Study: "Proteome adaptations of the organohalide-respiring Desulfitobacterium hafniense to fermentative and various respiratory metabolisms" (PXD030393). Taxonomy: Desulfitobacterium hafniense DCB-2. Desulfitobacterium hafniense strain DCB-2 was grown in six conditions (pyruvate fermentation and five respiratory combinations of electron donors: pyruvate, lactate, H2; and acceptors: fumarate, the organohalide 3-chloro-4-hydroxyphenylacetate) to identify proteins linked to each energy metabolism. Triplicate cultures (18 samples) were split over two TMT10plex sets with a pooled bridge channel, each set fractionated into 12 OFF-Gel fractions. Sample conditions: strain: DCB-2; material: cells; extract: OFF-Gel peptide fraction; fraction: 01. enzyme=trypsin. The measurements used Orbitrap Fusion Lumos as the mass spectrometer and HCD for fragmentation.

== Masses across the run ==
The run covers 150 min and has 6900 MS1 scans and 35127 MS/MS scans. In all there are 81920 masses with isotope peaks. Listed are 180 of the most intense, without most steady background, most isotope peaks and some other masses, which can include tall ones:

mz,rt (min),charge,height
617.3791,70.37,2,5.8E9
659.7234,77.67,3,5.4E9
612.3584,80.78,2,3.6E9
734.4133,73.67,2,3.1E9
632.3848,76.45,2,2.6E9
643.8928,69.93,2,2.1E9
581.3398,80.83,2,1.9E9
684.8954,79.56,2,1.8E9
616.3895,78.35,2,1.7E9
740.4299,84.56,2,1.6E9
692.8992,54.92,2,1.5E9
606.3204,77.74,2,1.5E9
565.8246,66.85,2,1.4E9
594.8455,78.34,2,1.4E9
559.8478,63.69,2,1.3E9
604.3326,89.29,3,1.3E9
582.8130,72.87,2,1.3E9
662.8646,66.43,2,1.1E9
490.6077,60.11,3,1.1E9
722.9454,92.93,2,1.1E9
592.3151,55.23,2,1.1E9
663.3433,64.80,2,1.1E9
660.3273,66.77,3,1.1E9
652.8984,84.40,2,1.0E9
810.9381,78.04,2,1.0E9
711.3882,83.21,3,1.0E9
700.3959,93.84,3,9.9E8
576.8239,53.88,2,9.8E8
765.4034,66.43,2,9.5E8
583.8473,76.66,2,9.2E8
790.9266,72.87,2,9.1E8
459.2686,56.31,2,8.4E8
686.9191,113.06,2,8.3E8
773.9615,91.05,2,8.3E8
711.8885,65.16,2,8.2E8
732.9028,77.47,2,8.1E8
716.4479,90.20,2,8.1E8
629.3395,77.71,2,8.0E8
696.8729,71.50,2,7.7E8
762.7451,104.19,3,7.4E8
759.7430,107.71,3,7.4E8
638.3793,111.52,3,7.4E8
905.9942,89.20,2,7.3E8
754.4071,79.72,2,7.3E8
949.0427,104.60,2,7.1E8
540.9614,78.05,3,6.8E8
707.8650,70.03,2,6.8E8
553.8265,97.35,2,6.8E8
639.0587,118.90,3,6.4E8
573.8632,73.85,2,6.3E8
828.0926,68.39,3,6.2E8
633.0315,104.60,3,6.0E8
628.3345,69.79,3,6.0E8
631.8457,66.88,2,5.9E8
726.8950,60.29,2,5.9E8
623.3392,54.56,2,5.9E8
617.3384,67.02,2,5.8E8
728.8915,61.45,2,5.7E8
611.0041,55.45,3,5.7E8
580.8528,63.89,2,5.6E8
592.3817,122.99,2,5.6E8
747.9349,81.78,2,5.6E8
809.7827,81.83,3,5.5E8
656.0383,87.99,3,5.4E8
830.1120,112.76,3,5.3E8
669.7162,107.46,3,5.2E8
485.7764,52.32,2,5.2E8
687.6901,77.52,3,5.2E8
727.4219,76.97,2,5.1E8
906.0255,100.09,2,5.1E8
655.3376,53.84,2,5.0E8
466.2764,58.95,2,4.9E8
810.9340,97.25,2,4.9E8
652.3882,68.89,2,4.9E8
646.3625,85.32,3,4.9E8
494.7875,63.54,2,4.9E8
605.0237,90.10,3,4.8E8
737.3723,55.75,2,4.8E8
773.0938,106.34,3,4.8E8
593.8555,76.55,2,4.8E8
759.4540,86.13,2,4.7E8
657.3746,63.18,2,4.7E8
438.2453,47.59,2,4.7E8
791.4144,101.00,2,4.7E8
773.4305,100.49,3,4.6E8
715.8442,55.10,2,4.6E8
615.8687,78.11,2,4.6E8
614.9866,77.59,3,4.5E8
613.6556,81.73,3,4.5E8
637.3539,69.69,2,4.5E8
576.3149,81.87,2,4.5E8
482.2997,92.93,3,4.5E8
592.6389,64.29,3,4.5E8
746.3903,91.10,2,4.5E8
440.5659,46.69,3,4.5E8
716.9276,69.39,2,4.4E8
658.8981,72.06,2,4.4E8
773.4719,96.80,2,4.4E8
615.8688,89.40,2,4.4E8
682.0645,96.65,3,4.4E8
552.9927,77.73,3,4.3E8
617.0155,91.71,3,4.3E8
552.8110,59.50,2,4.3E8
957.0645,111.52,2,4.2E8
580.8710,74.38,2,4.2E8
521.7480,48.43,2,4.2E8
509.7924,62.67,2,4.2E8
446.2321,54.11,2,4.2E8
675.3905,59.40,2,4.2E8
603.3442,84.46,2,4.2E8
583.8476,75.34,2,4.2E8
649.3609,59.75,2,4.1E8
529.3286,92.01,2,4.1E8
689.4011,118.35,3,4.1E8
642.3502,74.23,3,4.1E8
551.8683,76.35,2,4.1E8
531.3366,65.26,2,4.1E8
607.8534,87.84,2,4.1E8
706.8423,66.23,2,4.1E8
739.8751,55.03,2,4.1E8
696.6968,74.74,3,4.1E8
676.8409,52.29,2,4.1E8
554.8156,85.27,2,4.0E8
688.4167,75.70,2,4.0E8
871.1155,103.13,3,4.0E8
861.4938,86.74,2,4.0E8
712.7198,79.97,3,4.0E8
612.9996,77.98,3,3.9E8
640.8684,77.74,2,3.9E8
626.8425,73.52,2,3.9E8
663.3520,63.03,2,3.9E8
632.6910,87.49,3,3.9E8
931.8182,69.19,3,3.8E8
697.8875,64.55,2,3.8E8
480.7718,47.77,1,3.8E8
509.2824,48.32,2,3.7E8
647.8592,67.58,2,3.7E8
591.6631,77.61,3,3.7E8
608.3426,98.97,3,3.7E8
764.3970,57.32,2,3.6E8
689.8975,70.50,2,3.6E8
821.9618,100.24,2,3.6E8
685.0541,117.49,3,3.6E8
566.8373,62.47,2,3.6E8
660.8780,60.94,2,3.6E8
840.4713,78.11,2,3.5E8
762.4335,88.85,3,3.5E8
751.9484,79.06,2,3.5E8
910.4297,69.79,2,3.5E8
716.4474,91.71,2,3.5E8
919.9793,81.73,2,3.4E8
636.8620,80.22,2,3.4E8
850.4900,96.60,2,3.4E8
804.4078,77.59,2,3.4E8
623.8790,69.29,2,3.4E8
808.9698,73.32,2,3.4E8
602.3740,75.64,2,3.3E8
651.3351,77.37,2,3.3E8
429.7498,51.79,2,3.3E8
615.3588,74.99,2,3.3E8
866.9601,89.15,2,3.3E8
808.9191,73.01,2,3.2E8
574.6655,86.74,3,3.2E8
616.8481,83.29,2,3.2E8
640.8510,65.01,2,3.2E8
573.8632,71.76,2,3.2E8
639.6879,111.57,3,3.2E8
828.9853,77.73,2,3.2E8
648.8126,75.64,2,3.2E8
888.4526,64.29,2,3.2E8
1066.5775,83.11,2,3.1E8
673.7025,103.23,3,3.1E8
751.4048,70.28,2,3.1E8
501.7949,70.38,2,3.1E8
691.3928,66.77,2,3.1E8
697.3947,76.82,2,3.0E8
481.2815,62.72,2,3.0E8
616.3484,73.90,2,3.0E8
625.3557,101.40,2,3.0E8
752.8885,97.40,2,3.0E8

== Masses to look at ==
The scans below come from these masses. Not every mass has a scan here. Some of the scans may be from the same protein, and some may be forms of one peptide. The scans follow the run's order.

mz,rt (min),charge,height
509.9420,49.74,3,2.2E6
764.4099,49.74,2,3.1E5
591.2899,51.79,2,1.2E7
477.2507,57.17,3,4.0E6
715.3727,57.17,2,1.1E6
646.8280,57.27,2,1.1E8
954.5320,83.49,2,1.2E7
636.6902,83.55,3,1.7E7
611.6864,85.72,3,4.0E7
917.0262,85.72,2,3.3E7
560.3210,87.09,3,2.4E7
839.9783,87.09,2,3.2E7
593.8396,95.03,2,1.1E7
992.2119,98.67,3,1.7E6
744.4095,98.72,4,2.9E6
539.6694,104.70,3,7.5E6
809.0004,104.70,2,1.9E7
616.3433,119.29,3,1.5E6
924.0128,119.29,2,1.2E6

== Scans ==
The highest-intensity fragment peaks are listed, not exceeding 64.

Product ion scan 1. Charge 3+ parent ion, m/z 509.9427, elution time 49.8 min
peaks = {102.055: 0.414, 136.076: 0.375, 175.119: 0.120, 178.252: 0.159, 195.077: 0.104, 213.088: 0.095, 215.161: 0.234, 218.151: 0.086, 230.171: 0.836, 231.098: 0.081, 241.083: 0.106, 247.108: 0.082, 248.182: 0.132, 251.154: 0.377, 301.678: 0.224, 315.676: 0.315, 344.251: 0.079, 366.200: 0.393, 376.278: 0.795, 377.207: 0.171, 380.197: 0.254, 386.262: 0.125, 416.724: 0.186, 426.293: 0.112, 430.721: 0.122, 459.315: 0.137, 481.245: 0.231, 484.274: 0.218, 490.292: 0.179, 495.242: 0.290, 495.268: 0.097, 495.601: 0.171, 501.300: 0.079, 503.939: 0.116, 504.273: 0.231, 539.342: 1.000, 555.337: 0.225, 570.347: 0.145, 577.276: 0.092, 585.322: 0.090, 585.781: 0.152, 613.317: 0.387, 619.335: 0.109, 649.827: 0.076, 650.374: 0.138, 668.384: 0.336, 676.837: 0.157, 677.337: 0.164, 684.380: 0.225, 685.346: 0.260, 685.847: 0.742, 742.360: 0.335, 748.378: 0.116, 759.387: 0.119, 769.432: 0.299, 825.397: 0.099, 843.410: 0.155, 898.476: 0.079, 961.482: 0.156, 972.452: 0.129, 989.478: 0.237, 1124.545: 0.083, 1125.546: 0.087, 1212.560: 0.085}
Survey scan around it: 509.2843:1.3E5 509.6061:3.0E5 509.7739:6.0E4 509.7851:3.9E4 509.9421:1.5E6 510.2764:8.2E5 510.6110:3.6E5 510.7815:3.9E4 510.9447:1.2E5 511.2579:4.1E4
Putative peptide: (+229.16)-RDEETEYK(+229.16)
P(correct): 99%
Assigned peaks:
  539.342 y2
  230.171 tag ion
  376.278 y1
  102.055 Imm-E
  613.317 b3-NH3
  251.154 b2++
  136.076 Imm-Y
  668.384 y3
  742.360 b4-NH3
  315.676 b3++
  769.432 y4
  495.242 b6++
  380.197 b4++
  989.478 b6
  484.274 b2-NH3
  961.482 a6
  843.410 b5-NH3
  650.374 y3-H2O
  972.452 b6-NH3
  430.721 b5++
  759.387 b4
  503.939 precursor-H2O+++
  213.088 int. ET-H2O
  1125.546 y7-H2O isotope
  1124.545 y7-H2O
  231.098 int. ET
  501.300 b2
  898.476 y5

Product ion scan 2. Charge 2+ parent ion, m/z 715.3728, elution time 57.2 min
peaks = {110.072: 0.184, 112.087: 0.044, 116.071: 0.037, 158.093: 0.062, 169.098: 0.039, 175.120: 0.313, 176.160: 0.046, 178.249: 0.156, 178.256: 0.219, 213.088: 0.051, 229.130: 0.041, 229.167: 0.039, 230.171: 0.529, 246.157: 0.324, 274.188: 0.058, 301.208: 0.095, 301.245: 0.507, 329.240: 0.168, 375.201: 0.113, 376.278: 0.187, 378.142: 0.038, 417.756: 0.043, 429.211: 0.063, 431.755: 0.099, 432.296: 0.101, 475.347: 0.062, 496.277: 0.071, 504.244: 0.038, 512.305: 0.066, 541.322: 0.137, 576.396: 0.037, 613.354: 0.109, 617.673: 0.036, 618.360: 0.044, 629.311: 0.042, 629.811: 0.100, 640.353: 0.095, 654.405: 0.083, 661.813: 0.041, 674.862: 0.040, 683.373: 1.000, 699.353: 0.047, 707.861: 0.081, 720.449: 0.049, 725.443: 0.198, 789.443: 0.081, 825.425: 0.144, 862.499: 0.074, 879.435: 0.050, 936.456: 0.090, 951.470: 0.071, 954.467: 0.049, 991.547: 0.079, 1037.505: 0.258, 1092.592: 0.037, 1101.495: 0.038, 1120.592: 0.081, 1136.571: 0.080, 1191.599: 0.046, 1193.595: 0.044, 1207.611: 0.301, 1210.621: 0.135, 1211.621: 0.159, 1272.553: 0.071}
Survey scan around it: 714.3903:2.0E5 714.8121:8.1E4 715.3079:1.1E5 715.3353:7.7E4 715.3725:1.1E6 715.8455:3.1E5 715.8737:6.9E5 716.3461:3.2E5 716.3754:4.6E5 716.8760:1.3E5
Putative peptide: (+229.16)-VM(+15.99)ELAHEEAR
P(correct): 99%
Assigned peaks:
  683.373 precursor-CH4SO++
  230.171 tag ion
  301.245 a1
  246.157 y2
  175.120 y1
  1037.505 y9-CH4SO
  725.443 b5-CH4SO
  110.072 Imm-H
  329.240 b1
  825.425 y7
  541.322 b3-CH4SO
  375.201 y3
  936.456 y8-H2O
  654.405 b4-CH4SO
  1120.592 b8-CH4SO
  789.443 b5
  991.547 b7-CH4SO
  862.499 b6-CH4SO
  158.093 y1-NH3
  954.467 y8
  112.087 Imm-R-NH3
  229.130 y2-NH3
  1101.495 y9
  504.244 y4

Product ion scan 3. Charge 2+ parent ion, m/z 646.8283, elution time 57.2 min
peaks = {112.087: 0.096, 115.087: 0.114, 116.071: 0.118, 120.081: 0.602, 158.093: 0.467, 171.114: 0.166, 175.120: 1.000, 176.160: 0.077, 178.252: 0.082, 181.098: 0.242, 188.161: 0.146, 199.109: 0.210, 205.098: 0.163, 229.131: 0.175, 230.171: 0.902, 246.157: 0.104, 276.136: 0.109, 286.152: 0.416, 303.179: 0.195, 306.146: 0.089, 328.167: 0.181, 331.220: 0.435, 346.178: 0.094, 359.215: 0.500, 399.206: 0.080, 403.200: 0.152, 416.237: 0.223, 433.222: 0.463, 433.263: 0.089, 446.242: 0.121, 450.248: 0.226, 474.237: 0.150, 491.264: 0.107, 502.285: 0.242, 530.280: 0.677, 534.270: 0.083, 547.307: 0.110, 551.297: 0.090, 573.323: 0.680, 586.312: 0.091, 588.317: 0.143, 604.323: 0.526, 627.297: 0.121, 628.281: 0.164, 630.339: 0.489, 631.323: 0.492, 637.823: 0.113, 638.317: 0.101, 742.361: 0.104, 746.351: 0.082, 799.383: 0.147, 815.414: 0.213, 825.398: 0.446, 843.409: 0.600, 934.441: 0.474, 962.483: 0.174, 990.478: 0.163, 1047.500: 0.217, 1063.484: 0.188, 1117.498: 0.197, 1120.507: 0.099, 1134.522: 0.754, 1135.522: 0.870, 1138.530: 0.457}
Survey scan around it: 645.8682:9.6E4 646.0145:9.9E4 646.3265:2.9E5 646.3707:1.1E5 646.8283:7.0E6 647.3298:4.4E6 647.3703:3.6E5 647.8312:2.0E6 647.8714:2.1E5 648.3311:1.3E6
Putative peptide: (+229.16)-EGNDPTFGAR
P(correct): 99%
Assigned peaks:
  175.120 y1
  230.171 tag ion
  530.280 b3
  120.081 Imm-F
  843.409 b6
  359.215 b1
  631.323 y6-NH3
  630.339 y6-H2O
  934.441 y9
  158.093 y1-NH3
  433.222 y4-NH3
  825.398 b6-H2O
  331.220 a1
  286.152 y3-NH3
  181.098 int. PT-H2O
  502.285 a3
  450.248 y4
  416.237 b2
  1047.500 b8
  815.414 a6
  199.109 int. PT
  303.179 y3
  328.167 int. PTF-H2O
  229.131 y2-NH3
  962.483 a7
  171.114 int. PT-CO
  628.281 b4-NH3
  205.098 int. FG
  990.478 b7
  403.200 int. PTFG
  474.237 int. PTFGA
  627.297 b4-H2O
  637.823 precursor-H2O++
  276.136 int. FGA
  742.361 b5
  246.157 y2
  638.317 precursor-NH3++
  112.087 Imm-R-NH3
  346.178 int. PTF
  551.297 y5
  306.146 int. TFG
  534.270 y5-NH3
  746.351 y7-NH3

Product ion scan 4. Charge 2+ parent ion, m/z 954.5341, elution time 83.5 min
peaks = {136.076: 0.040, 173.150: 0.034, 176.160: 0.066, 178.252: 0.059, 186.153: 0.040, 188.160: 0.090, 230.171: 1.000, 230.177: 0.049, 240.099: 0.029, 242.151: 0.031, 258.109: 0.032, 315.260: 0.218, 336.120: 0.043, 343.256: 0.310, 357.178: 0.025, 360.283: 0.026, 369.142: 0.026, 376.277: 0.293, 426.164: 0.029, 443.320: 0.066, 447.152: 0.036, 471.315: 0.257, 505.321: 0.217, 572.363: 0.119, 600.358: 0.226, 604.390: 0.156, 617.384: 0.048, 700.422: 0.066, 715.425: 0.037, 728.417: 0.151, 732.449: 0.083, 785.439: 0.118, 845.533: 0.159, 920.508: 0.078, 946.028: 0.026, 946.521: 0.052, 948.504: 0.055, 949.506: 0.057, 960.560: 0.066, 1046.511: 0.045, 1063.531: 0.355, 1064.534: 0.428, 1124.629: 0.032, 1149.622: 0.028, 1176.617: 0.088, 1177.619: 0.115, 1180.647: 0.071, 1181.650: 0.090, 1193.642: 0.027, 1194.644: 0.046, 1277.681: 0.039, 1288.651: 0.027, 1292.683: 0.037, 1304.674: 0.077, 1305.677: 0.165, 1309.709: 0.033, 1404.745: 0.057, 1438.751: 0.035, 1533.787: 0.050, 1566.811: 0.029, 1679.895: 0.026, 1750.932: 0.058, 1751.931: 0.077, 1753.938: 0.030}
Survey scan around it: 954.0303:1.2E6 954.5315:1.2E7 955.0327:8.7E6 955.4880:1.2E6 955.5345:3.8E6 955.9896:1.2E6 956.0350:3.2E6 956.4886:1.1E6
Putative peptide: (+229.16)-LQEQGYDLQVEK(+229.16)
P(correct): 99%
Assigned peaks:
  230.171 tag ion
  1064.534 b7 isotope
  1063.531 b7
  343.256 b1
  376.277 y1
  471.315 b2
  600.358 b3
  315.260 a1
  505.321 y2
  845.533 y5
  604.390 y3
  728.417 b4
  572.363 a3
  785.439 b5
  1177.619 b8 isotope
  1181.650 y8 isotope
  1176.617 b8
  732.449 y4
  920.508 a6
  1304.674 b9
  1180.647 y8
  443.320 a2
  700.422 a4
  960.560 y6
  949.506 b6 isotope
  948.504 b6
  1046.511 b7-NH3
  336.120 int. GYD
  136.076 Imm-Y
  715.425 y4-NH3
  258.109 int. QE
  242.151 int. LQ
  240.099 int. QE-H2O
  357.178 int. DLQ

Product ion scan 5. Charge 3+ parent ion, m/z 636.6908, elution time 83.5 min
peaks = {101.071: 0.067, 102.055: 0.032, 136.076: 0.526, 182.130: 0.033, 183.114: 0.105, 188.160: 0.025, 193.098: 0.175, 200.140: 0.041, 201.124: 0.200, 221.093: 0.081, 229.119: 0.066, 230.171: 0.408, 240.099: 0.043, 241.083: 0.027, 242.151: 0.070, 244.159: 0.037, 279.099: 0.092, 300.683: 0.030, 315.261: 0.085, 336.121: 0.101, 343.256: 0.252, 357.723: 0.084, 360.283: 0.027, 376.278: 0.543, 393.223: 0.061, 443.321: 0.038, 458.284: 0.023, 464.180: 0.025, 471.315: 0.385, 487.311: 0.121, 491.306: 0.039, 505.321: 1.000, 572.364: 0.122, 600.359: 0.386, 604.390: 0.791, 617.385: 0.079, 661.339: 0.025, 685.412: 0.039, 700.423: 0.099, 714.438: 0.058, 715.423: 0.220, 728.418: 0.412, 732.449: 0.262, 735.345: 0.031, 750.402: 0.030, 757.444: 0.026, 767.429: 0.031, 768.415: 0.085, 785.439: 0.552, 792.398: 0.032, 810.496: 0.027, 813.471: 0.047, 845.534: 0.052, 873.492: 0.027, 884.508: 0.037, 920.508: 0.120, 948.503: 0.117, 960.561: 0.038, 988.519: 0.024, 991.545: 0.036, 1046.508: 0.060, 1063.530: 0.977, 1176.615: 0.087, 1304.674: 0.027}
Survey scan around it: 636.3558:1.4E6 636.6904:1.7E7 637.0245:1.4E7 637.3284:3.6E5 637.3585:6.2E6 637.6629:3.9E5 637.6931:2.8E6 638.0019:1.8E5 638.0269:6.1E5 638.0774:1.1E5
Same neutral mass as scan 4, in a different charge state and at about the same time. Shared peaks include that scan's b8, b9, y1, y2, y3, y4, y5 and y6.
Putative peptide: (+229.16)-LQEQGYDLQVEK(+229.16)
P(correct): 99%
Assigned peaks:
  505.321 y2
  1063.530 b7
  604.390 y3
  785.439 b5
  376.278 y1
  136.076 Imm-Y
  728.418 b4
  230.171 tag ion
  600.359 b3
  471.315 b2
  732.449 y4
  343.256 b1
  715.423 y4-NH3
  201.124 int. DL-CO
  193.098 int. GY-CO
  572.364 a3
  487.311 y2-H2O
  920.508 a6
  948.503 b6
  336.121 int. GYD
  700.423 a4
  279.099 int. YD
  1176.615 b8
  315.261 a1
  768.415 b5-NH3
  357.723 y4-H2O++
  221.093 int. GY
  242.151 int. LQ
  101.071 Imm-Q
  229.119 int. DL
  1046.508 b7-NH3
  714.438 y4-H2O
  845.534 y5
  443.321 a2
  960.561 y6
  244.159 y2-H2O++
  102.055 Imm-E
  767.429 b5-H2O
  1304.674 b9
  757.444 a5
  464.180 int. QGYD

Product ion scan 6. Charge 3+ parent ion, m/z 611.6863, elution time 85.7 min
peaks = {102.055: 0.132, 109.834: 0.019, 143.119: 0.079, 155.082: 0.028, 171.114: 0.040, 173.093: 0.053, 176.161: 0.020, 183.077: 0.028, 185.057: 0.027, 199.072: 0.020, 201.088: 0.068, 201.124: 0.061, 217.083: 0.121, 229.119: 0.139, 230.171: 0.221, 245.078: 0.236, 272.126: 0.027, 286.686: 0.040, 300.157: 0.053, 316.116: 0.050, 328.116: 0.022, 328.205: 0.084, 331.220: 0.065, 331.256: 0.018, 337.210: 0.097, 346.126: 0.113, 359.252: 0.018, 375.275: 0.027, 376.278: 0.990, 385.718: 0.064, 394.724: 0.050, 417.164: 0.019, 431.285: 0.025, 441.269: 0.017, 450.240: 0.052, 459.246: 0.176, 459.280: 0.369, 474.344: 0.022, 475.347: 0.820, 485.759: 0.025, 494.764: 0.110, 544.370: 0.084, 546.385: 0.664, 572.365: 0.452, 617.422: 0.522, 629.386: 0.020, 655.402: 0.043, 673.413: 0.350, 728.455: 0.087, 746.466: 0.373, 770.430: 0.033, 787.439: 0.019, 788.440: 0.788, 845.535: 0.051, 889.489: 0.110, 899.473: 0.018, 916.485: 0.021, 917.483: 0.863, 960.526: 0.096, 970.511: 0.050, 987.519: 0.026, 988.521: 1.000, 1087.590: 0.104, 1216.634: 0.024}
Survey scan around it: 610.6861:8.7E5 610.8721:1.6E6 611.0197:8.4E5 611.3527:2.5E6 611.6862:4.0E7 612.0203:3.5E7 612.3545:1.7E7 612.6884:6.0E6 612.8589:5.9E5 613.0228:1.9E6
Putative peptide: (+229.16)-TQITDEAVEAAVK(+229.16)
P(correct): 99%
Assigned peaks:
  988.521 b7
  376.278 y1
  917.483 b6
  475.347 y2
  788.440 b5
  546.385 y3
  617.422 y4
  572.365 b3
  746.466 y5
  459.280 b2
  673.413 b4
  245.078 int. DE
  230.171 tag ion
  229.119 int. VE
  102.055 Imm-E
  217.083 int. TD
  346.126 int. TDE
  889.489 a6
  1087.590 b8
  960.526 a7
  728.455 y5-H2O
  544.370 a3
  143.119 int. AV-CO
  201.088 int. EA
  331.220 b1
  201.124 int. VE-CO
  173.093 int. EA-CO
  300.157 int. EAV
  845.535 y6
  970.511 b7-H2O
  316.116 int. DEA
  655.402 b4-H2O
  171.114 int. AV
  770.430 b5-H2O
  183.077 int. EA-H2O
  272.126 int. EAA
  431.285 a2
  1216.634 b9
  328.116 int. TDE-H2O
  199.072 int. TD-H2O
  417.164 int. TDEA
  899.473 b6-H2O
  359.252 y1-NH3
  441.269 b2-H2O

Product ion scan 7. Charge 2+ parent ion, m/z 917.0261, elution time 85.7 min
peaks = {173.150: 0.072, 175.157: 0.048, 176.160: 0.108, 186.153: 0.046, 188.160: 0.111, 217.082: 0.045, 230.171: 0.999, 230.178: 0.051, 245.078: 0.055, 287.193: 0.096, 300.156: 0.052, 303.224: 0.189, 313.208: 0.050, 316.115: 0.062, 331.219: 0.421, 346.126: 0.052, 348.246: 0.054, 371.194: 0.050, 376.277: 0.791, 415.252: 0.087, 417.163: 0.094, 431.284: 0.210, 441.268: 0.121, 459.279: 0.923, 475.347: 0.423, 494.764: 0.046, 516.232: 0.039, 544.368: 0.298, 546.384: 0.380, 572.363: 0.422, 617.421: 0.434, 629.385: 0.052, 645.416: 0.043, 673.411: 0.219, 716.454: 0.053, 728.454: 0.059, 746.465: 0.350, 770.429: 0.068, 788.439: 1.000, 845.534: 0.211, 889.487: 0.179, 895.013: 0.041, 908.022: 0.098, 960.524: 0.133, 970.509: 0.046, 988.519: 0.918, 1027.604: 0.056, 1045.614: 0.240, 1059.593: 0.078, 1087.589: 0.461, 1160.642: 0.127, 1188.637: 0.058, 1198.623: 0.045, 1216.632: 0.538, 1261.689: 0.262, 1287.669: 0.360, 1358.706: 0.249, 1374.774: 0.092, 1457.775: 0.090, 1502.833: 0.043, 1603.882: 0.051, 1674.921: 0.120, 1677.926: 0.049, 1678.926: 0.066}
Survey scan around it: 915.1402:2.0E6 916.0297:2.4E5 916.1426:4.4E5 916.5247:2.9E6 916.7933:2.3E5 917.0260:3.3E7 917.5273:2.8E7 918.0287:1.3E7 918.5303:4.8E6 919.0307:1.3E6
The same neutral mass as scan 6, at another charge and at about the same time. The peaks in common include scan 6's b8, b9, y1, y2, y3, y4, y5 and y6.
Putative peptide: (+229.16)-TQITDEAVEAAVK(+229.16)
P(correct): 99%
Assigned peaks:
  788.439 b5
  230.171 tag ion
  459.279 b2
  988.519 b7
  376.277 y1
  1216.632 b9
  1087.589 b8
  617.421 y4
  475.347 y2
  572.363 b3
  331.219 b1
  546.384 y3
  1287.669 b10
  746.465 y5
  544.368 a3
  1261.689 y10
  1358.706 b11
  1045.614 y8
  673.411 b4
  845.534 y6
  431.284 a2
  303.224 a1
  960.524 a7
  1160.642 y9
  441.268 b2-H2O
  908.022 precursor-H2O++
  417.163 int. TDEA
  1374.774 y11
  1457.775 b12
  1059.593 a8
  770.429 b5-H2O
  316.115 int. DEA
  728.454 y5-H2O
  1188.637 a9
  1027.604 y8-H2O
  245.078 int. DE
  346.126 int. TDE
  300.156 int. EAV
  371.194 int. AVEA
  970.509 b7-H2O
  217.082 int. TD
  1198.623 b9-H2O
  645.416 a4
  1502.833 y12

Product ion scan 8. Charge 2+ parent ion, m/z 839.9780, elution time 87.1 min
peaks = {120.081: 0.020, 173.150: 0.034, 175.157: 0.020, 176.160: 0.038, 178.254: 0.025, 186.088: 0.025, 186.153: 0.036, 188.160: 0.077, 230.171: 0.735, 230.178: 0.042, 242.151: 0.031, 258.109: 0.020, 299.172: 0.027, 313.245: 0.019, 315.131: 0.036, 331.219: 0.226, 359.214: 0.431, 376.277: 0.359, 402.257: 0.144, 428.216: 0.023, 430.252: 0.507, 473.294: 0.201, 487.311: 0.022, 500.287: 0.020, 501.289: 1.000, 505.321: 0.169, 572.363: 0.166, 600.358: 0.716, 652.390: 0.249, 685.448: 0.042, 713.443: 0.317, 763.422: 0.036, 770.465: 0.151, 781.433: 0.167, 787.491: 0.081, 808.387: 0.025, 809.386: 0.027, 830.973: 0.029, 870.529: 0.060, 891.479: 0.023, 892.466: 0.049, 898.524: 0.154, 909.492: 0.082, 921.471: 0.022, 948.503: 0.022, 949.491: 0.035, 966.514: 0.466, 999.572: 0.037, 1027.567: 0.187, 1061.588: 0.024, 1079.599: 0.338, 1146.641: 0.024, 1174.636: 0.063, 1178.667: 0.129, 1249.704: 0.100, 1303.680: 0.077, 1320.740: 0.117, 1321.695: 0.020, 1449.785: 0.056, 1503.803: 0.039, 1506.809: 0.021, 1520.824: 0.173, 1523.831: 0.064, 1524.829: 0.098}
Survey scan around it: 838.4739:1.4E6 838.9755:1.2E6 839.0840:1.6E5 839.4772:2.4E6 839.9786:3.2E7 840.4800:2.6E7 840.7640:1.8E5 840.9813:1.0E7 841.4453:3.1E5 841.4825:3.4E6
Putative peptide: (+229.16)-EAAVLGQEFEK(+229.16)
P(correct): 99%
Assigned peaks:
  501.289 b3
  230.171 tag ion
  600.358 b4
  430.252 b2
  966.514 y6
  359.214 b1
  376.277 y1
  1079.599 y7
  713.443 b5
  652.390 y3
  331.219 a1
  473.294 a3
  1027.567 b8
  505.321 y2
  781.433 y4
  572.363 a4
  898.524 b7
  770.465 b6
  402.257 a2
  1178.667 y8
  1320.740 y10
  1249.704 y9
  909.492 y5
  1303.680 b10
  1174.636 b9
  870.529 a7
  892.466 y5-NH3
  685.448 a5
  999.572 a8
  763.422 y4-H2O
  315.131 int. GQE
  949.491 y6-NH3
  242.151 int. AAV
  830.973 precursor-H2O++
  299.172 int. LGQ
  186.088 int. GQ
  1146.641 a9
  1061.588 y7-H2O
  428.216 int. LGQE
  891.479 y5-H2O
  487.311 y2-H2O
  948.503 y6-H2O
  120.081 Imm-F
  258.109 int. QE

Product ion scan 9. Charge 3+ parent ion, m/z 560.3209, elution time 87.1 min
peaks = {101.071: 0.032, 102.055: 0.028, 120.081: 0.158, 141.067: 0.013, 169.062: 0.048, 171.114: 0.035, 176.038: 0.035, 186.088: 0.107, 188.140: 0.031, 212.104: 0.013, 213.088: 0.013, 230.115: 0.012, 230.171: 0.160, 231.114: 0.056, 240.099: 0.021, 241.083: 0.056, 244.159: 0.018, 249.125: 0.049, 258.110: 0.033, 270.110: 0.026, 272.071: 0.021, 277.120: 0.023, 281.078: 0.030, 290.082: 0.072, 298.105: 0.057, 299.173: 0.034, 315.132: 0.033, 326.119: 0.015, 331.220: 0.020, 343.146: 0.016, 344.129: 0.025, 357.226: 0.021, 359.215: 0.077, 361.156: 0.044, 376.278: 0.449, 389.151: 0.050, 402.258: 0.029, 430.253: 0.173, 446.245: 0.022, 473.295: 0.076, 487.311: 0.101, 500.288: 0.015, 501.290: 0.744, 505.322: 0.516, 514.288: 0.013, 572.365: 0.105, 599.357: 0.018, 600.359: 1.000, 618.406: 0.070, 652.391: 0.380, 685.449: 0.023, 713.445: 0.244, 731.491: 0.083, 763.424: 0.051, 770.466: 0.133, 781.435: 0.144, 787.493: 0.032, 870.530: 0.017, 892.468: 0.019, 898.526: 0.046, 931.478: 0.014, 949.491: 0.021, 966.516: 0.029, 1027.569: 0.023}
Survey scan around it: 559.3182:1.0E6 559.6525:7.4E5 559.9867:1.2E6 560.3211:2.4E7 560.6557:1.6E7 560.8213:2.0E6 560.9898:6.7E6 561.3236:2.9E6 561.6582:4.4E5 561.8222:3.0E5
The same neutral mass as scan 8, in a different charge state and at about the same time. Recurring here: scan 8's b6, b7, b8, y1, y2, y3, y4 and y6.
Putative peptide: (+229.16)-EAAVLGQEFEK(+229.16)
P(correct): 99%
Assigned peaks:
  600.359 b4
  501.290 b3
  505.322 y2
  376.278 y1
  652.391 y3
  713.445 b5
  430.253 b2
  230.171 tag ion
  120.081 Imm-F
  781.435 y4
  770.466 b6
  186.088 int. GQ
  572.365 a4
  487.311 y2-H2O
  359.215 b1
  473.295 a3
  763.424 y4-H2O
  249.125 int. EF-CO
  898.526 b7
  171.114 int. AV
  299.173 int. LGQ
  258.110 int. QE
  315.132 int. GQE
  101.071 Imm-Q
  402.258 a2
  966.516 y6
  102.055 Imm-E
  277.120 int. EF
  1027.569 b8
  685.449 a5
  446.245 y5-H2O++
  240.099 int. QE-H2O
  949.491 y6-NH3
  331.220 a1
  892.468 y5-NH3
  244.159 y2-H2O++
  870.530 a7
  230.115 int. QE-CO

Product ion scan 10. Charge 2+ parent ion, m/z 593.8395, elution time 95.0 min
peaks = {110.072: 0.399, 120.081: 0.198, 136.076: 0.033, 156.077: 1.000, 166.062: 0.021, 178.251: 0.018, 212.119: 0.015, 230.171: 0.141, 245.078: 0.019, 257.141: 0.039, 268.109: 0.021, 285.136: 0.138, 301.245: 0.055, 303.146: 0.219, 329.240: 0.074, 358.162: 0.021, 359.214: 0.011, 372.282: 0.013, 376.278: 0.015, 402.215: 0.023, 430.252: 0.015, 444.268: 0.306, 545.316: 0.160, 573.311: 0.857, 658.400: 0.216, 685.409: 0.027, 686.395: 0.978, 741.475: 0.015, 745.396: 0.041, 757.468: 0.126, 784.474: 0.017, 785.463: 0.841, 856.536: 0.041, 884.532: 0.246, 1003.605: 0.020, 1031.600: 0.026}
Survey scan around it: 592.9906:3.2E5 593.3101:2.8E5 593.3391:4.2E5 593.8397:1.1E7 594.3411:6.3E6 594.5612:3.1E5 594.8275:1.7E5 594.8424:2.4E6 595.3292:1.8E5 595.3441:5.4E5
Putative peptide: (+229.16)-VDEIVVFH
P(correct): 99%
Assigned peaks:
  156.077 y1
  686.395 b4
  573.311 b3
  785.463 b5
  110.072 Imm-H
  444.268 b2
  884.532 b6
  303.146 y2
  658.400 a4
  120.081 Imm-F
  545.316 a3
  230.171 tag ion
  285.136 y2-H2O
  757.468 a5
  329.240 b1
  301.245 a1
  856.536 a6
  1031.600 b7
  402.215 y3
  358.162 int. DEI
  1003.605 a7
  245.078 int. DE

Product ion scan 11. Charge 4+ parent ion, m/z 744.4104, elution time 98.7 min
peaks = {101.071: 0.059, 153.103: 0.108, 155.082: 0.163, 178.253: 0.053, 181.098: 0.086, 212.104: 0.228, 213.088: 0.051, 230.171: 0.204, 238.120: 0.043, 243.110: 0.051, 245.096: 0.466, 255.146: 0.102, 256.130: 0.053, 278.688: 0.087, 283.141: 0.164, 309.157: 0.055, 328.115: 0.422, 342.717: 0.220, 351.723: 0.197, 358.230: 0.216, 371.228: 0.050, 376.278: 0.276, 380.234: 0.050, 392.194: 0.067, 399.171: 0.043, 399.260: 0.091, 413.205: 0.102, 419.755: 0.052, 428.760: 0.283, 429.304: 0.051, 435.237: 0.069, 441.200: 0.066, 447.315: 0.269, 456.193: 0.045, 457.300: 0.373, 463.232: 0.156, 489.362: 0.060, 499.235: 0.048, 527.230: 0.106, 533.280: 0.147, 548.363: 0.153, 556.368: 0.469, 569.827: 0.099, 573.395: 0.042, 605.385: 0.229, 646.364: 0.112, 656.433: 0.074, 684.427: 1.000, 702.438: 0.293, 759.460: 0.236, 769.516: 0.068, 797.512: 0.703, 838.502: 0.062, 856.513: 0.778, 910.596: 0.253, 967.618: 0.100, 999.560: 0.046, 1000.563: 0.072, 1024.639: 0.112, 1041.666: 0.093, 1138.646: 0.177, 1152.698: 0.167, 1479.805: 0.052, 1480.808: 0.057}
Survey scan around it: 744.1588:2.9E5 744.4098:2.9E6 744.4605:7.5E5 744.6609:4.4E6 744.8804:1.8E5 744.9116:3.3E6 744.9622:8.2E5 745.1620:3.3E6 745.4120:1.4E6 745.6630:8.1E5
Putative peptide: (+229.16)-QVVQLLGGQPDDIPM(+15.99)PGGAPGPGTAK(+229.16)
P(correct): 99%
Assigned peaks:
  684.427 b4
  856.513 y7
  797.512 b5
  556.368 b3
  245.096 int. PM(+15.99)
  328.115 int. PDD
  457.300 b2
  702.438 y5
  428.760 y7++
  376.278 y1
  447.315 y2
  910.596 b6
  759.460 y6
  605.385 y4
  212.104 int. PGG
  342.717 y5-H2O++
  358.230 b1
  230.171 tag ion
  351.723 y5++
  1138.646 y11
  1152.698 b9
  283.141 int. GQP
  155.082 int. PG
  548.363 y3
  1024.639 b8
  527.230 int. PM(+15.99)PGGA
  967.618 b7
  569.827 y11++
  656.433 a4
  769.516 a5
  441.200 int. PDDI
  838.502 y7-H2O
  101.071 Imm-Q
  1480.808 b12 isotope
  309.157 int. PGPG
  256.130 int. PGT
  1479.805 b12
  419.755 y7-H2O++
  213.088 int. PD
  243.110 int. GGQ
  429.304 a2
  380.234 y6++
  371.228 y6-H2O++
  456.193 int. PM(+15.99)PGG
  399.171 int. PM(+15.99)PG
  238.120 int. PGT-H2O

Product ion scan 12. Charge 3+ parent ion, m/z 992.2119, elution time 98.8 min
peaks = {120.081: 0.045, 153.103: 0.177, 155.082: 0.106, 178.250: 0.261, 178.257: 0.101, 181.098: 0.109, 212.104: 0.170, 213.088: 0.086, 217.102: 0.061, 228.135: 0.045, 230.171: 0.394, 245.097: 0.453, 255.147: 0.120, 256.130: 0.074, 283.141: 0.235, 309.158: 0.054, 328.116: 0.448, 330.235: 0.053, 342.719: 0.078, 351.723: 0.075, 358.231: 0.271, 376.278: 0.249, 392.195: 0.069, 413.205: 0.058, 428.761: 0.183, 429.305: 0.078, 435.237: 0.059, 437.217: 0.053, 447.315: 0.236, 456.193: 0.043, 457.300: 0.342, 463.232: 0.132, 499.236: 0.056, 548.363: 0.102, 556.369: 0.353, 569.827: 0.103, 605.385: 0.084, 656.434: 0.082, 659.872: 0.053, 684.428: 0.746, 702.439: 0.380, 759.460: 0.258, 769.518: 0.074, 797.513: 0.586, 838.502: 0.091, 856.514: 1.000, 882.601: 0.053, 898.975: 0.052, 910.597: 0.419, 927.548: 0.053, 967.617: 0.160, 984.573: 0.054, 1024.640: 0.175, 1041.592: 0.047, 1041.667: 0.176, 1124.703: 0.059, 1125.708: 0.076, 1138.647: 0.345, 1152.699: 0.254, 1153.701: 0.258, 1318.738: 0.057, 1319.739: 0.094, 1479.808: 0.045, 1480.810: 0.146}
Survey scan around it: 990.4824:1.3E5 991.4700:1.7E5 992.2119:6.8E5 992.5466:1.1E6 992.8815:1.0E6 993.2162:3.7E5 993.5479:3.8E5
Same neutral mass as scan 11, at another charge and at about the same time. Recurring here: scan 11's y4, y5, y5++, y6, y7, y7++, y11 and y11++.
Putative peptide: (+229.16)-QVVQLLGGQPDDIPM(+15.99)PGGAPGPGTAK(+229.16)
P(correct): 99%
Assigned peaks:
  856.514 y7
  684.428 b4
  797.513 b5
  245.097 int. PM(+15.99)
  328.116 int. PDD
  910.597 b6
  230.171 tag ion
  702.439 y5
  556.369 b3
  1138.647 y11
  457.300 b2
  358.231 b1
  759.460 y6
  1153.701 b9 isotope
  1152.699 b9
  376.278 y1
  447.315 y2
  283.141 int. GQP
  428.761 y7++
  1024.640 b8
  212.104 int. PGG
  967.617 b7
  155.082 int. PG
  569.827 y11++
  548.363 y3
  838.502 y7-H2O
  213.088 int. PD
  605.385 y4
  656.434 a4
  342.719 y5-H2O++
  429.305 a2
  1125.708 a9 isotope
  351.723 y5++
  256.130 int. PGT
  769.518 a5
  217.102 int. PM(+15.99)-CO
  1124.703 a9
  1318.738 y13-CH4SO
  984.573 y9
  309.158 int. PGPG
  882.601 a6
  330.235 a1
  437.217 int. PGGAPG
  927.548 y8
  1041.592 y10
  228.135 int. VQ
  1479.808 b12
  456.193 int. PM(+15.99)PGG

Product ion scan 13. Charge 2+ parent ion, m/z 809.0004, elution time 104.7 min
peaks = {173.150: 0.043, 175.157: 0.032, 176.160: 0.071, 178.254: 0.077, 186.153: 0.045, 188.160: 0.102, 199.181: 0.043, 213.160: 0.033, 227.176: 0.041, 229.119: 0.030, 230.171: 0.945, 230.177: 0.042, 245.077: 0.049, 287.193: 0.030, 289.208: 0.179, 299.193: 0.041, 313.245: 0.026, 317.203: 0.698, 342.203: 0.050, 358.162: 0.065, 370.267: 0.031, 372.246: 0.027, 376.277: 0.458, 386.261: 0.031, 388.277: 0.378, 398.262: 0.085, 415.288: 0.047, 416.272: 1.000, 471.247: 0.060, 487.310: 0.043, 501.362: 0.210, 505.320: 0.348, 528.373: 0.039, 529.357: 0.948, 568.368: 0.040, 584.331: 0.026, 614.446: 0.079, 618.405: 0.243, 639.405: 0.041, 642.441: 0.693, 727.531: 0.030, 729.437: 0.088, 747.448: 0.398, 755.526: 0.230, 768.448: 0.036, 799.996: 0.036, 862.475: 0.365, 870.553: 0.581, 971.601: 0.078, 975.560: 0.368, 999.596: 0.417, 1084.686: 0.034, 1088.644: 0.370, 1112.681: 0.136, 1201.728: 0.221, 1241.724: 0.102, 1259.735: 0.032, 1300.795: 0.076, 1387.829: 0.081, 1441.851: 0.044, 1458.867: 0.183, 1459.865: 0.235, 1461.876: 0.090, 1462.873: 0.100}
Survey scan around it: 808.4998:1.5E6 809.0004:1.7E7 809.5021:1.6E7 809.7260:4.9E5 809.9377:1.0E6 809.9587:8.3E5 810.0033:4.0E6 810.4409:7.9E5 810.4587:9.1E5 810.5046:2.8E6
Putative peptide: (+229.16)-SVILLDEIEK(+229.16)
P(correct): 99%
Assigned peaks:
  416.272 b2
  529.357 b3
  230.171 tag ion
  317.203 b1
  642.441 b4
  870.553 b6
  376.277 y1
  999.596 b7
  747.448 y4
  388.277 a2
  1088.644 y7
  975.560 y6
  862.475 y5
  505.320 y2
  618.405 y3
  755.526 b5
  1201.728 y8
  501.362 a3
  289.208 a1
  1112.681 b8
  1241.724 b9
  729.437 y4-H2O
  398.262 b2-H2O
  614.446 a4
  971.601 a7
  1300.795 y9
  358.162 int. LDE
  471.247 int. LLDE
  342.203 int. LLD
  245.077 int. DE
  199.181 int. IL-CO
  487.310 y2-H2O
  227.176 int. IL
  799.996 precursor-H2O++
  1084.686 a8
  213.160 int. VI
  727.531 a5
  229.119 int. LD

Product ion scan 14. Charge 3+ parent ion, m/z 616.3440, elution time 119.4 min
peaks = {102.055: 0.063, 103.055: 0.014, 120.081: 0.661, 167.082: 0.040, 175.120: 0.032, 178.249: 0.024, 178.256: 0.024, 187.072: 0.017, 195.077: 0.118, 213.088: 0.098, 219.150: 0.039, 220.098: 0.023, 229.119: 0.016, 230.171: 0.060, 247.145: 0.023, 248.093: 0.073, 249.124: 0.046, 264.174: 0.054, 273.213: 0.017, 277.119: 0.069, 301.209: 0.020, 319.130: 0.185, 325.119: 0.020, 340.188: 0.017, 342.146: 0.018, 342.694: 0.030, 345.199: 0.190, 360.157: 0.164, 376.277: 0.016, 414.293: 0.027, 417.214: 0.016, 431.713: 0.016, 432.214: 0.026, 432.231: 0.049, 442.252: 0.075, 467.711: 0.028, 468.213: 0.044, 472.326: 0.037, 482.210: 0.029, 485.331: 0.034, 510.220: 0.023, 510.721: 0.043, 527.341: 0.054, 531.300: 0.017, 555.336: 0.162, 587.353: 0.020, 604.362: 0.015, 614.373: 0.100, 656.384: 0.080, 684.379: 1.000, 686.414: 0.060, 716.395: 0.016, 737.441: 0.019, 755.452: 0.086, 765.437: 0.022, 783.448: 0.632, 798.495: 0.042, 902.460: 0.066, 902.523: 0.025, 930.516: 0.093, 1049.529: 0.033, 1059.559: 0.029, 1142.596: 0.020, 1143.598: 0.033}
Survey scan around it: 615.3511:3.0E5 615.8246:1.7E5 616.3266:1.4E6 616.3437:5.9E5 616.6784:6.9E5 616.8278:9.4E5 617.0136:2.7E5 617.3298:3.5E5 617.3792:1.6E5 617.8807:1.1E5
Putative peptide: (+229.16)-ALAEALFGEEDALIR
P(correct): 99%
Assigned peaks:
  120.081 Imm-F
  614.373 b4
  902.460 y8
  102.055 Imm-E
  230.171 tag ion
  798.495 b6
  472.326 y4
  485.331 b3
  1049.529 y9
  175.120 y1
  414.293 b2
  301.209 b1
  587.353 y5
  273.213 a1
  716.395 y6

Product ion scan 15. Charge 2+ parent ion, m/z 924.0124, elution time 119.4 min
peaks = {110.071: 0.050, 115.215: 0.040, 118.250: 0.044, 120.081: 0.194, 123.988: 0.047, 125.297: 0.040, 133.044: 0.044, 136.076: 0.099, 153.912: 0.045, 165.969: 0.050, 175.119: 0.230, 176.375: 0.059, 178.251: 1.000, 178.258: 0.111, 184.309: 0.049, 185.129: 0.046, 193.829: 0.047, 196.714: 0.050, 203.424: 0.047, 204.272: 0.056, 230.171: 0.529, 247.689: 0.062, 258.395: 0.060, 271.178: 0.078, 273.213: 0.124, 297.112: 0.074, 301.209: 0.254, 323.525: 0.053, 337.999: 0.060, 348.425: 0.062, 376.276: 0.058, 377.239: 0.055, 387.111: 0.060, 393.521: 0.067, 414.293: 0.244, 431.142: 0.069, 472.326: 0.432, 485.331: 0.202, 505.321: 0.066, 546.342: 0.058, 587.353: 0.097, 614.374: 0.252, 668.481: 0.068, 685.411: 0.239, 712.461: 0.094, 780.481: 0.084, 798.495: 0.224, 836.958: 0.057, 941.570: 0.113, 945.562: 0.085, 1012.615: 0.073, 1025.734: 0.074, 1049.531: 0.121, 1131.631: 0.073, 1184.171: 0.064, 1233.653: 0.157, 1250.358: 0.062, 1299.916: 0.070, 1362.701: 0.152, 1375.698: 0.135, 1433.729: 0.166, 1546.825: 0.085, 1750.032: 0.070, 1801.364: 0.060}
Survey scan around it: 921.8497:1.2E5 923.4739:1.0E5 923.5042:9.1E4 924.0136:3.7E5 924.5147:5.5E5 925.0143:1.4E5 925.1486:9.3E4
The same neutral mass as scan 14, in a different charge state and at about the same time. The peaks in common include that scan's b2, b3, b4, b6, y1, y4, y5 and y9.
Putative peptide: (+229.16)-ALAEALFGEEDALIR
P(correct): 99%
Assigned peaks:
  230.171 tag ion
  472.326 y4
  301.209 b1
  614.374 b4
  414.293 b2
  685.411 b5
  175.119 y1
  798.495 b6
  485.331 b3
  120.081 Imm-F
  1433.729 y13
  1233.653 y11
  1362.701 y12
  1375.698 b11
  273.213 a1
  1049.531 y9
  587.353 y5
  945.562 b7
  1546.825 y14
  780.481 b6-H2O
  271.178 y2-NH3
  1131.631 b9
  431.142 int. GEED
  185.129 int. LA

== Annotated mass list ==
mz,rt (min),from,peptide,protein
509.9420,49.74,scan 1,(+229.16)-RDEETEYK(+229.16),ATPase AAA-2 domain protein (B8G1T3)
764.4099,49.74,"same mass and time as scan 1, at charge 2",(+229.16)-RDEETEYK(+229.16),ATPase AAA-2 domain protein (B8G1T3)
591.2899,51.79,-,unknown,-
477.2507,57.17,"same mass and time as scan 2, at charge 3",(+229.16)-VM(+15.99)ELAHEEAR,ATPase AAA-2 domain protein (B8G1T3)
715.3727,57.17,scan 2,(+229.16)-VM(+15.99)ELAHEEAR,ATPase AAA-2 domain protein (B8G1T3)
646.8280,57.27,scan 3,(+229.16)-EGNDPTFGAR,ATPase AAA-2 domain protein (B8G1T3)
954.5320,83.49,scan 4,(+229.16)-LQEQGYDLQVEK(+229.16),ATPase AAA-2 domain protein (B8G1T3)
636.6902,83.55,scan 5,(+229.16)-LQEQGYDLQVEK(+229.16),ATPase AAA-2 domain protein (B8G1T3)
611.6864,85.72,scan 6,(+229.16)-TQITDEAVEAAVK(+229.16),ATPase AAA-2 domain protein (B8G1T3)
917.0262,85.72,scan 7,(+229.16)-TQITDEAVEAAVK(+229.16),ATPase AAA-2 domain protein (B8G1T3)
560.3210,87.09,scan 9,(+229.16)-EAAVLGQEFEK(+229.16),ATPase AAA-2 domain protein (B8G1T3)
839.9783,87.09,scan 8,(+229.16)-EAAVLGQEFEK(+229.16),ATPase AAA-2 domain protein (B8G1T3)
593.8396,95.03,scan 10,(+229.16)-VDEIVVFH,ATPase AAA-2 domain protein (B8G1T3)
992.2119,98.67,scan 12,(+229.16)-QVVQLLGGQPDDIPM(+15.99)PGGAPGPGTAK(+229.16),ATPase AAA-2 domain protein (B8G1T3)
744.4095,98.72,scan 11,(+229.16)-QVVQLLGGQPDDIPM(+15.99)PGGAPGPGTAK(+229.16),ATPase AAA-2 domain protein (B8G1T3)
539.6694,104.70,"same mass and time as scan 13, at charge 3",(+229.16)-SVILLDEIEK(+229.16),ATPase AAA-2 domain protein (B8G1T3)
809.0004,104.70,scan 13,(+229.16)-SVILLDEIEK(+229.16),ATPase AAA-2 domain protein (B8G1T3)
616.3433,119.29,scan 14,(+229.16)-ALAEALFGEEDALIR,ATPase AAA-2 domain protein (B8G1T3)
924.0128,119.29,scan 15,(+229.16)-ALAEALFGEEDALIR,ATPase AAA-2 domain protein (B8G1T3)

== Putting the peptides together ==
- Scans 1, 2, 3, 4, 5, 6, 7, 8, 9, 10, 11, 12, 13, 14 and 15: 10 peptides of ATPase AAA-2 domain protein (Dhaf_0389, B8G1T3). These scans cover residues 86-95, 136-161, 372-384, 436-446, 565-579, 620-629, 684-691, 713-720, 742-753 and 762-771 of its 826 residues.